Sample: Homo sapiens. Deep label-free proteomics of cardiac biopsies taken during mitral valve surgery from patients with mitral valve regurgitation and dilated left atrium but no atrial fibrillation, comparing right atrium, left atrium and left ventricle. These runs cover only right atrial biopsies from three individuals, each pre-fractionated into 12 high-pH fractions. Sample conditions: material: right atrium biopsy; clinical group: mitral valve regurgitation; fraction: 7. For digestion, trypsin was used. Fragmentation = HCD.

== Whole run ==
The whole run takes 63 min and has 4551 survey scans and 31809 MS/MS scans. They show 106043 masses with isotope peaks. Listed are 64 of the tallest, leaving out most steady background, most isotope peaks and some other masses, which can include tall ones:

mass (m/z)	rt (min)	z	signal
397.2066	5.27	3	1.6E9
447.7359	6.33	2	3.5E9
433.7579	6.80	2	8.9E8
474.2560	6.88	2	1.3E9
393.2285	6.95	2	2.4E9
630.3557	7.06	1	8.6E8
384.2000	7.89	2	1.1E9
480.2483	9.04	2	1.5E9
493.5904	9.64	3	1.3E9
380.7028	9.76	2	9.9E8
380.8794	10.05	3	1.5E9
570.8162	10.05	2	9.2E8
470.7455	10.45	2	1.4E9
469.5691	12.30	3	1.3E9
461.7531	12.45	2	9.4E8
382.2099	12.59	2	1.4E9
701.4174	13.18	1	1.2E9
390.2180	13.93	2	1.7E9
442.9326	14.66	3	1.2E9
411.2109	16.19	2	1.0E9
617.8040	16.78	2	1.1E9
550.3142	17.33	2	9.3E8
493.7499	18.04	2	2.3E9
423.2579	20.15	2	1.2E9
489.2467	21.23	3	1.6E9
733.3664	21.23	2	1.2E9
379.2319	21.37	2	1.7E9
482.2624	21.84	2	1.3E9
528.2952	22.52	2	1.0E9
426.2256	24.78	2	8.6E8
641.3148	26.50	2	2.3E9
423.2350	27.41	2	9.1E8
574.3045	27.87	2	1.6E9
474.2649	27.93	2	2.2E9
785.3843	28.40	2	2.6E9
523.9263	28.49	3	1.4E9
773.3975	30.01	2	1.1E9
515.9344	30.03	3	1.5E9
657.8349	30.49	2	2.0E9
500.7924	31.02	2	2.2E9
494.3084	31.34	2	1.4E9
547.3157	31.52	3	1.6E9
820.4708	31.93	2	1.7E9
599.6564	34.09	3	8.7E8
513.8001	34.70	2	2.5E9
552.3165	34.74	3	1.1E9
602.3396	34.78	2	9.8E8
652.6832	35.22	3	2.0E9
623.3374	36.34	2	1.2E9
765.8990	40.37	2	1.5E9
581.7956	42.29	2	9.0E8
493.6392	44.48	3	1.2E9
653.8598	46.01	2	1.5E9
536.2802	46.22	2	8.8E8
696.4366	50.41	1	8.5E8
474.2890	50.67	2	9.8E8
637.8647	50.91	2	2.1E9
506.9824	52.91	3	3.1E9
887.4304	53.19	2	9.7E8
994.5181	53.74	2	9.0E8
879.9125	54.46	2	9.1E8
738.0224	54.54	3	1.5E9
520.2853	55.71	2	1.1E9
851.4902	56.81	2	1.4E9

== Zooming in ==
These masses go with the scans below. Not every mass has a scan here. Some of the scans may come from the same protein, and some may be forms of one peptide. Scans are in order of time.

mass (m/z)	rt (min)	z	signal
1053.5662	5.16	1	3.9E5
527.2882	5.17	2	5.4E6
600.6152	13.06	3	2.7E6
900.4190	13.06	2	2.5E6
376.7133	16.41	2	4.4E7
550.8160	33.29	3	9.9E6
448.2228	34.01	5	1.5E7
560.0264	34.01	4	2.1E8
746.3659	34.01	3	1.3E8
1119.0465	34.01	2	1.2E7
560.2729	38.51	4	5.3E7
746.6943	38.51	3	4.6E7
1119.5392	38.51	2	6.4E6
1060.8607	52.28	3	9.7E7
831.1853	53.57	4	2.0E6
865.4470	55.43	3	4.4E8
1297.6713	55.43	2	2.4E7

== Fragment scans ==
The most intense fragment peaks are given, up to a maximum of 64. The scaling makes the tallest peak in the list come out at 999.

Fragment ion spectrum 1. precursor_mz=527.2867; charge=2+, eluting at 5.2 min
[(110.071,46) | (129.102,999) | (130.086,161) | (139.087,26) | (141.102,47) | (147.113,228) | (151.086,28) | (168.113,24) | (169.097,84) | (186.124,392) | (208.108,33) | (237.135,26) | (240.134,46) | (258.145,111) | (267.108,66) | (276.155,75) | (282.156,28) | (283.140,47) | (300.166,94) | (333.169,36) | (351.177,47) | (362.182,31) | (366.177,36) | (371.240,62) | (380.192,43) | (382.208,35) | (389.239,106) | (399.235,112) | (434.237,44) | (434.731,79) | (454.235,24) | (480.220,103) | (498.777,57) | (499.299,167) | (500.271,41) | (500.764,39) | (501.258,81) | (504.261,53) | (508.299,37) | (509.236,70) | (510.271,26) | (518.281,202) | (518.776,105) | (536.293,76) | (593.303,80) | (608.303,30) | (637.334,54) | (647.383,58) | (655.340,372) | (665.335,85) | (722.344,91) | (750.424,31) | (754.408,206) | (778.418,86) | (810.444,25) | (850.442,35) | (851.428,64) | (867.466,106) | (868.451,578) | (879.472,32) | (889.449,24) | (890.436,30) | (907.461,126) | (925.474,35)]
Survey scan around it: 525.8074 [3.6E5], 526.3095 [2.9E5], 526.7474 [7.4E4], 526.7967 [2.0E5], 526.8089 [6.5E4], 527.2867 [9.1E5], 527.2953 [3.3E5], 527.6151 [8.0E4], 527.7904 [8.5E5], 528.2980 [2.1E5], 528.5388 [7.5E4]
Top hit: GKNVHELEK - high, 99%
From: Myosin-6 (MYH6, P13533) (or a close relative)
Fragment matches:
  110.071 imm(H)
  129.102 y1-H2O
  130.086 y1-NH3
  147.113 y1
  168.113 b2-H2O
  169.097 b2-NH3
  186.124 b2
  237.135 VH internal
  258.145 y2-H2O
  267.108 HE internal
  276.155 y2
  282.156 b3-H2O
  283.140 b3-NH3
  300.166 b3
  333.169 b6^2
  351.177 NVH internal
  362.182 HEL-H2O internal
  366.177 VHE internal
  371.240 a4
  380.192 HEL internal
  382.208 b4-NH3
  389.239 y3
  399.235 b4
  434.731 y7^2
  454.235 b8^2
  480.220 NVHE internal
  498.777 y8^2
  500.271 y4-H2O
  501.258 y4-NH3
  508.299 a5
  509.236 HELE internal
  518.281 y4
  518.776 prec-NH3^2
  536.293 b5
  637.334 y5-H2O
  655.340 y5
  665.335 b6
  750.424 a7
  754.408 y6
  778.418 b7
  850.442 y7-H2O
  851.428 y7-NH3
  868.451 y7
  879.472 a8
  889.449 b8-H2O
  890.436 b8-NH3
  907.461 b8

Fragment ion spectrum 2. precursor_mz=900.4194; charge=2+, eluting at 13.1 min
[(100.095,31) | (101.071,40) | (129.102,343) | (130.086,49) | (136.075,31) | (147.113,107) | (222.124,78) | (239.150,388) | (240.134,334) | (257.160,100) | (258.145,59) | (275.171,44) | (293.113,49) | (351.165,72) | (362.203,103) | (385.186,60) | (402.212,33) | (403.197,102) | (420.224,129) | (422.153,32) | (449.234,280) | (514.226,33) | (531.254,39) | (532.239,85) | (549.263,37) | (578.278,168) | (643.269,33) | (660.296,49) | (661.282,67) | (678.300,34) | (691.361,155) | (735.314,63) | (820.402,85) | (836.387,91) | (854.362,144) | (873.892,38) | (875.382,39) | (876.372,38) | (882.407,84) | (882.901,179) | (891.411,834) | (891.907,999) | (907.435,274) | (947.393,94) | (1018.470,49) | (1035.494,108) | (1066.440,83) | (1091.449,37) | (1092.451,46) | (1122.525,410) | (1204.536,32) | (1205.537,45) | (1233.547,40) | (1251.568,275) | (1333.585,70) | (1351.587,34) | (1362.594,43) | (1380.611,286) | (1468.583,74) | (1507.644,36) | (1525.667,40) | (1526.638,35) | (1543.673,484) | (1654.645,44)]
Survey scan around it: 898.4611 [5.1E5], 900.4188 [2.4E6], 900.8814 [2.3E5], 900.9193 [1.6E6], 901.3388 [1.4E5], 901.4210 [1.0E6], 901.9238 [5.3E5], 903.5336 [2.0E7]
Top hit: QKYEESQSELESSQK - high, 99%
From: Myosin-6 (MYH6, P13533) (or a close relative)
Fragment matches:
  101.071 a1
  129.102 y1-H2O
  130.086 y1-NH3
  136.075 imm(Y)
  147.113 y1
  239.150 b2-H2O
  240.134 b2-NH3
  257.160 b2
  258.145 y2-NH3
  275.171 y2
  293.113 YE internal
  362.203 y3
  402.212 b3-H2O
  403.197 b3-NH3
  420.224 b3
  422.153 YEE internal
  449.234 y4
  531.254 b4-H2O
  532.239 b4-NH3
  549.263 b4
  578.278 y5
  660.296 b5-H2O
  661.282 b5-NH3
  691.361 y6
  820.402 y7
  836.387 y14^2
  875.382 b7-H2O
  876.372 b7-NH3
  891.411 prec-H2O^2
  891.907 prec-NH3^2
  907.435 y8
  1018.470 y9-NH3
  1035.494 y9
  1092.451 b9-NH3
  1122.525 y10
  1204.536 b10-H2O
  1205.537 b10-NH3
  1233.547 y11-H2O
  1251.568 y11
  1333.585 b11-H2O
  1351.587 b11
  1362.594 y12-H2O
  1380.611 y12
  1507.644 b13-H2O
  1525.667 b13
  1526.638 y13-NH3
  1543.673 y13

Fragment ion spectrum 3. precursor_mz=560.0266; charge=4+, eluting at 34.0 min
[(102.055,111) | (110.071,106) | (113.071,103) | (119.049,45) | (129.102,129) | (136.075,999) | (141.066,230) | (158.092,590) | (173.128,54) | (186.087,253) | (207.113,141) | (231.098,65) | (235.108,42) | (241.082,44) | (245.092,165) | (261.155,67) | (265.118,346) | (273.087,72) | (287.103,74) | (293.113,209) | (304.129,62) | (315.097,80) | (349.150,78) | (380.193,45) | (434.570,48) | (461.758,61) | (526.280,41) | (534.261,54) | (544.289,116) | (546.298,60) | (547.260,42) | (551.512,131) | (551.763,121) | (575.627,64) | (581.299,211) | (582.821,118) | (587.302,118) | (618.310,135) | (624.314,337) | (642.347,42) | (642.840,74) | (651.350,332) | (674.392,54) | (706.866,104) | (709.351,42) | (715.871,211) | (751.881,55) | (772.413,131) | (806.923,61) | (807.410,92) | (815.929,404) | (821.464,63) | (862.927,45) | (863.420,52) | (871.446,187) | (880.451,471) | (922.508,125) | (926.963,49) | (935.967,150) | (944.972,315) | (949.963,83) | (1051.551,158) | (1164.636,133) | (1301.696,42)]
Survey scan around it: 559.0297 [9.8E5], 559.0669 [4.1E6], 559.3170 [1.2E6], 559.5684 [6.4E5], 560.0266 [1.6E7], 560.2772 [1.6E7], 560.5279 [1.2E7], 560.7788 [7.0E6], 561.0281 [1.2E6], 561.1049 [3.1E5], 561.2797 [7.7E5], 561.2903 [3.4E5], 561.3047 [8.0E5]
Top hit: NAYEESLEHLETFKRENK - high, 99%
From: Myosin-6 (MYH6, P13533) (or a close relative)
Fragment matches:
  102.055 imm(E)
  110.071 imm(H)
  129.102 y1-H2O
  136.075 imm(Y)
  158.092 a2
  186.087 b2
  207.113 AY-CO internal
  231.098 ET internal
  235.108 AY internal
  261.155 y2
  265.118 YE-CO internal
  293.113 YE internal
  349.150 b3
  380.193 LEH internal
  434.570 y10^3
  461.758 y7^2
  526.280 y8^2
  544.289 y13^3
  546.298 y4
  582.821 y9^2
  587.302 y14^3
  642.347 y10-H2O^2
  642.840 y10-NH3^2
  651.350 y10^2
  674.392 y5
  706.866 y11-H2O^2
  715.871 y11^2
  772.413 y12^2
  806.923 y13-H2O^2
  807.410 y13-NH3^2
  815.929 y13^2
  821.464 y6
  871.446 y14-H2O^2
  880.451 y14^2
  922.508 y7
  935.967 y15-H2O^2
  944.972 y15^2
  1051.551 y8
  1164.636 y9
  1301.696 y10

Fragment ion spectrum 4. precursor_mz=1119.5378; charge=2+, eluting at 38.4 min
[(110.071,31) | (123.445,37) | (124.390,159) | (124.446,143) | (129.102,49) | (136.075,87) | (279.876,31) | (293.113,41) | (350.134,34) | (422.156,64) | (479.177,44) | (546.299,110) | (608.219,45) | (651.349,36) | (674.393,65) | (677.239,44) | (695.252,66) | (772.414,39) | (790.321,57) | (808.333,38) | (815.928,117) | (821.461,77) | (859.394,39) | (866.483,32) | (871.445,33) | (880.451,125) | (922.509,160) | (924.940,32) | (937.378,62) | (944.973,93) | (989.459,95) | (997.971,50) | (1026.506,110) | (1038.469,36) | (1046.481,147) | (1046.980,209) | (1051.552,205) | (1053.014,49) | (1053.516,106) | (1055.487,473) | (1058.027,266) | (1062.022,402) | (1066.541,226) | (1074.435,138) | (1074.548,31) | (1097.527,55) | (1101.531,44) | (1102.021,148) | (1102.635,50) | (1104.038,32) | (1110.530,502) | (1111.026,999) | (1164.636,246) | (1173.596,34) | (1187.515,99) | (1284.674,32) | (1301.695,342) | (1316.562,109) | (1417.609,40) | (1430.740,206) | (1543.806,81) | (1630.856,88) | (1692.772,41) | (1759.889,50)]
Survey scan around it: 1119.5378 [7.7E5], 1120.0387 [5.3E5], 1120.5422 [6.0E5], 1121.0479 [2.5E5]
Against scan 3, the neutral mass is about 0.98 Da heavier. The peaks in common include that scan's y8, y9, y10, y10^2, y12^2, y13^2, y14^2 and y15^2. Shifted by that mass: that scan's b3 to 350.134.
Top hit: N[+0.9840]AYEESLEHLETFKRENK - high, 99%
From: Myosin-6 (MYH6, P13533) (or a close relative)
Fragment matches:
  110.071 imm(H)
  129.102 y1-H2O
  136.075 imm(Y)
  293.113 YE internal
  350.134 b3
  422.156 YEE internal
  479.177 b4
  546.299 y4
  608.219 b5
  651.349 y10^2
  674.393 y5
  677.239 b6-H2O
  695.252 b6
  772.414 y12^2
  790.321 b7-H2O
  808.333 b7
  815.928 y13^2
  821.461 y6
  871.445 y14-H2O^2
  880.451 y14^2
  922.509 y7
  924.940 b15^2
  937.378 b8
  944.973 y15^2
  989.459 b16^2
  1026.506 y16^2
  1046.481 b17^2
  1046.980 b17^2 isotope
  1051.552 y8
  1053.014 y17-H2O^2
  1053.516 y17-NH3^2
  1062.022 y17^2
  1074.435 b9
  1110.530 prec-H2O^2
  1111.026 prec-NH3^2
  1164.636 y9
  1187.515 b10
  1284.674 y10-NH3
  1301.695 y10
  1316.562 b11
  1417.609 b12
  1430.740 y11
  1630.856 y13
  1692.772 b14
  1759.889 y14

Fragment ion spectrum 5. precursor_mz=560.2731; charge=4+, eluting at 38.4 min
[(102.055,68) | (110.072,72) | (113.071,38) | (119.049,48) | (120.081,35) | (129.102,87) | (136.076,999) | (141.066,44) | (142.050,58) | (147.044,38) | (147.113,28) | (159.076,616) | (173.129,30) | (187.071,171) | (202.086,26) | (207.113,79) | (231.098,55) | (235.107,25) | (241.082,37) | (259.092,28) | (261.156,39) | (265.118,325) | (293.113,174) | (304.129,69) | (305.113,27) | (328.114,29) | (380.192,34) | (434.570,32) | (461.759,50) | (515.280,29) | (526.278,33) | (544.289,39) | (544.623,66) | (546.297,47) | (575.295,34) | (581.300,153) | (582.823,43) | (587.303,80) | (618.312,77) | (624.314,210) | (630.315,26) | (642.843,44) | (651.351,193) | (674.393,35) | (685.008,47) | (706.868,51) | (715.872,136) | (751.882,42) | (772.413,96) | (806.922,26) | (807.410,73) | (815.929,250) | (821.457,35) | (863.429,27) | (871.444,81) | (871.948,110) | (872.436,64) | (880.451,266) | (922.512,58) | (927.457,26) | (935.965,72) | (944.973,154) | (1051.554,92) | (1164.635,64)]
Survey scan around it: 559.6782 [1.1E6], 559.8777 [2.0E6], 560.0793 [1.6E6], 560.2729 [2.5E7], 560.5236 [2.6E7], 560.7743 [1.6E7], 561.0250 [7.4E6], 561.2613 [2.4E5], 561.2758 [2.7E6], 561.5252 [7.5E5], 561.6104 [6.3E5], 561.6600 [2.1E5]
Same neutral mass as scan 4, in a different charge state and at about the same time. Recurring here: scan 4's y7, y8, y9, y10^2, y12^2, y13^2, y14^2 and y15^2.
Top hit: N[+0.9840]AYEESLEHLETFKRENK - high, 98%
From: Myosin-6 (MYH6, P13533) (or a close relative)
Fragment matches:
  102.055 imm(E)
  110.072 imm(H)
  120.081 imm(F)
  129.102 y1-H2O
  136.076 imm(Y)
  147.113 y1
  159.076 a2
  187.071 b2
  207.113 AY-CO internal
  231.098 ET internal
  235.107 AY internal
  241.082 EE-H2O internal
  259.092 EE internal
  261.156 y2
  265.118 YE-CO internal
  293.113 YE internal
  380.192 LEH internal
  434.570 y10^3
  461.759 y7^2
  515.280 y12^3
  526.278 y8^2
  544.289 y13^3
  544.623 y13^3 isotope
  546.297 y4
  582.823 y9^2
  587.303 y14^3
  630.315 y15^3
  642.843 y10-NH3^2
  651.351 y10^2
  674.393 y5
  706.868 y11-H2O^2
  715.872 y11^2
  772.413 y12^2
  806.922 y13-H2O^2
  807.410 y13-NH3^2
  815.929 y13^2
  821.457 y6
  871.444 y14-H2O^2
  871.948 y14-H2O^2 isotope
  880.451 y14^2
  922.512 y7
  935.965 y15-H2O^2
  944.973 y15^2
  1051.554 y8
  1164.635 y9

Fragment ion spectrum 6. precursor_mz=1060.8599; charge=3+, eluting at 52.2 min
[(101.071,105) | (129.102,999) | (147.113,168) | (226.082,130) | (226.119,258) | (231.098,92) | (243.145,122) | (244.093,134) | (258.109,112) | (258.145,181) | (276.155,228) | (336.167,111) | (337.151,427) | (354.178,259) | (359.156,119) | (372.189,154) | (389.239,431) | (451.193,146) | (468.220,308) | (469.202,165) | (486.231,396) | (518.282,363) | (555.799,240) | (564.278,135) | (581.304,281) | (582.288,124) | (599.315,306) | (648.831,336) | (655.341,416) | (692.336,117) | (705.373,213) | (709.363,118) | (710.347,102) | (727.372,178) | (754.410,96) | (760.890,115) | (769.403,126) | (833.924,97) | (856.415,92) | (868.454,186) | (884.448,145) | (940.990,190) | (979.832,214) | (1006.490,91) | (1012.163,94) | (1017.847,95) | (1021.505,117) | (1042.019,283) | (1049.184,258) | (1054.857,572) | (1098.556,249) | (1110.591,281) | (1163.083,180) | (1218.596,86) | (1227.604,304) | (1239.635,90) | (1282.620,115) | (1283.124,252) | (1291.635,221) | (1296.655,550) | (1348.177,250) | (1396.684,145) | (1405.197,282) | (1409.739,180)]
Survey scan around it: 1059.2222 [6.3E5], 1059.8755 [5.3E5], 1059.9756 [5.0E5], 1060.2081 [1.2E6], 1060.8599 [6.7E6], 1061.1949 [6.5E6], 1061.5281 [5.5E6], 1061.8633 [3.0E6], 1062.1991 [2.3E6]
Compared with scan 1, this peptide measures about 2127.00 Da heavier. Recurring here: that scan's y1, y2, y3, y4, y5, y6 and y7. Shifted by that mass, divided by the ion's charge: that scan's b6^2 to 1396.684 (b25^2 here).
Top hit: ENKNLQEEISDLTEQLGEGGKNVHELEK - high, 99%
From: Myosin-6 (MYH6, P13533)
Fragment matches:
  101.071 imm(Q)
  129.102 y1-H2O
  147.113 y1
  226.082 b2-H2O
  231.098 TE internal
  243.145 NK internal
  244.093 b2
  258.109 QE internal
  258.145 y2-H2O
  276.155 y2
  354.178 b3-H2O
  359.156 TEQ internal
  372.189 b3
  389.239 y3
  468.220 b4-H2O
  469.202 b4-NH3
  486.231 b4
  518.282 y4
  555.799 y10^2
  581.304 b5-H2O
  582.288 b5-NH3
  599.315 b5
  648.831 y12^2
  655.341 y5
  705.373 y13^2
  709.363 b6-H2O
  710.347 b6-NH3
  727.372 b6
  754.410 y6
  760.890 y14-NH3^2
  769.403 y14^2
  833.924 y15^2
  856.415 b7
  868.454 y7
  884.448 y16^2
  940.990 y17^2
  979.832 y26^3
  1017.847 y27^3
  1042.019 y19^2
  1054.857 prec-H2O^3
  1110.591 y10
  1163.083 y21^2
  1218.596 y22-H2O^2
  1227.604 y22^2
  1239.635 y11
  1282.620 y23-H2O^2
  1283.124 y23-NH3^2
  1291.635 y23^2
  1296.655 y12
  1348.177 y24^2
  1396.684 b25^2
  1405.197 y25^2
  1409.739 y13

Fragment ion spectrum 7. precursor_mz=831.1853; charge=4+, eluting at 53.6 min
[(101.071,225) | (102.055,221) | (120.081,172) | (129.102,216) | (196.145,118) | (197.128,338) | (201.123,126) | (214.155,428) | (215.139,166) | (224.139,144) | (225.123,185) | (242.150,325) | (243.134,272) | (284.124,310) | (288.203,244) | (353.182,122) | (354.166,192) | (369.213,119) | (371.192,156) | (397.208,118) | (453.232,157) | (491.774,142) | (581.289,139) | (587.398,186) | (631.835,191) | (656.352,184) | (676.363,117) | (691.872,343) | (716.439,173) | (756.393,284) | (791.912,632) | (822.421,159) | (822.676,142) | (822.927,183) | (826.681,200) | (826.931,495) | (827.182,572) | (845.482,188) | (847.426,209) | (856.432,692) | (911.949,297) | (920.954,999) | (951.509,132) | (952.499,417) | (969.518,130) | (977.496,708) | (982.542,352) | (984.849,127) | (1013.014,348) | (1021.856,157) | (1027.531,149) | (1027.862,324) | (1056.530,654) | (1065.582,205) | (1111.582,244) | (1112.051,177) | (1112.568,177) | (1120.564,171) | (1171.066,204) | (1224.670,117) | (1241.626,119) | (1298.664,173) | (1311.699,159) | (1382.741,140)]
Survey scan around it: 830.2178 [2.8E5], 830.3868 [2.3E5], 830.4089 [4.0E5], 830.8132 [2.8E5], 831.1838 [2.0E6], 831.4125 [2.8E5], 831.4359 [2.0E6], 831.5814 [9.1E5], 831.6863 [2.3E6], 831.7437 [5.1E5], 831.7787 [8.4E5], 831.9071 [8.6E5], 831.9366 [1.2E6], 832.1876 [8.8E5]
Top hit: none found

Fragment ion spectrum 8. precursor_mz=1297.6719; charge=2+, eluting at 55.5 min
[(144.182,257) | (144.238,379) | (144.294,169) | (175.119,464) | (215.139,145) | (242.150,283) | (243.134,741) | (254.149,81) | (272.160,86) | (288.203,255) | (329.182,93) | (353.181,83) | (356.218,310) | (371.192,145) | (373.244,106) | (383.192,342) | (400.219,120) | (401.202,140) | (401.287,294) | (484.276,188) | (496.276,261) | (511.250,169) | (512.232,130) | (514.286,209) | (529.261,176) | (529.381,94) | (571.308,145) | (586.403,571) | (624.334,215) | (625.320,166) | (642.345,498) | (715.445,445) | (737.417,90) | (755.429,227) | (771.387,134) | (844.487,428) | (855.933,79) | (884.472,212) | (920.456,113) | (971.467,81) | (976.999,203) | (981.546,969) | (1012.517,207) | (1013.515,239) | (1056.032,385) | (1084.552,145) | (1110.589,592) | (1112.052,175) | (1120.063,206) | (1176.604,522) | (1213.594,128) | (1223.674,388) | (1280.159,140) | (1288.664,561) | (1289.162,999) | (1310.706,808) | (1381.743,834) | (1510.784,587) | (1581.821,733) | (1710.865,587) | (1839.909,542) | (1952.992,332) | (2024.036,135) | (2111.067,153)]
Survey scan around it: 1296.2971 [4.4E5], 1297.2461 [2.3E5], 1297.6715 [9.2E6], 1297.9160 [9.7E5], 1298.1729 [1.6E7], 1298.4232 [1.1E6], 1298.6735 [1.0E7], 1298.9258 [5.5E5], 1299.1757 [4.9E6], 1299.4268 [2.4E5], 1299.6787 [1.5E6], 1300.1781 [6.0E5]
Top hit: LELQSALEEAEASLEHEEGKILR - high, 99%
From: Myosin-6 (MYH6, P13533)
Fragment matches:
  175.119 y1
  215.139 a2
  242.150 LQ internal
  243.134 b2
  254.149 SAL-H2O internal
  272.160 SAL internal
  288.203 y2
  329.182 LQS internal
  353.181 ELQ-H2O internal
  356.218 b3
  371.192 ELQ internal
  400.219 LQSA internal
  401.202 SALE internal
  401.287 y3
  484.276 b4
  529.381 y4
  571.308 b5
  586.403 y5
  624.334 b6-H2O
  625.320 b6-NH3
  642.345 b6
  715.445 y6
  737.417 b7-H2O
  755.429 b7
  844.487 y7
  855.933 y15^2
  884.472 b8
  920.456 y16^2
  976.999 y17^2
  981.546 y8
  1012.517 y18^2
  1013.515 b9
  1056.032 y19^2
  1084.552 b10
  1110.589 y9
  1120.063 y20^2
  1176.604 y21^2
  1213.594 b11
  1223.674 y10
  1288.664 prec-H2O^2
  1289.162 prec-NH3^2
  1310.706 y11
  1381.743 y12
  1510.784 y13
  1581.821 y14
  1710.865 y15
  1839.909 y16
  1952.992 y17
  2024.036 y18
  2111.067 y19

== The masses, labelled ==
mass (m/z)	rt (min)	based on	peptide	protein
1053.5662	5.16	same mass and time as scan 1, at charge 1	GKNVHELEK	MYH6 (or a close relative)
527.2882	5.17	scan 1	GKNVHELEK	MYH6 (or a close relative)
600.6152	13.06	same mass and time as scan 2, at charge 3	QKYEESQSELESSQK	MYH6 (or a close relative)
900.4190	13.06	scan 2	QKYEESQSELESSQK	MYH6 (or a close relative)
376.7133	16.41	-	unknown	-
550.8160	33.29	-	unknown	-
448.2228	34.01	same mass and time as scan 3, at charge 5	NAYEESLEHLETFKRENK	MYH6 (or a close relative)
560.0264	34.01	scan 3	NAYEESLEHLETFKRENK	MYH6 (or a close relative)
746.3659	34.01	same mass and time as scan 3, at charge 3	NAYEESLEHLETFKRENK	MYH6 (or a close relative)
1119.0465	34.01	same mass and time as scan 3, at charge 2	NAYEESLEHLETFKRENK	MYH6 (or a close relative)
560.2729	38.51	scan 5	N[+0.9840]AYEESLEHLETFKRENK	MYH6 (or a close relative)
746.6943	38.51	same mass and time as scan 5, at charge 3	N[+0.9840]AYEESLEHLETFKRENK	MYH6 (or a close relative)
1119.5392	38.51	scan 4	N[+0.9840]AYEESLEHLETFKRENK	MYH6 (or a close relative)
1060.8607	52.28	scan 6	ENKNLQEEISDLTEQLGEGGKNVHELEK	MYH6
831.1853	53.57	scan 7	unknown	-
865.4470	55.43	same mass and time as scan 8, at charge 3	LELQSALEEAEASLEHEEGKILR	MYH6
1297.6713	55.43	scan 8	LELQSALEEAEASLEHEEGKILR	MYH6

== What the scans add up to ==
- Scans 1, 2, 3, 4, 5, 6 and 8: 5 peptides of Myosin-6 (MYH6, P13533). These scans cover residues 1460-1474, 1488-1530 and 1540-1562 of its 1939 residues. 3 of the peptides could also come from a close relative.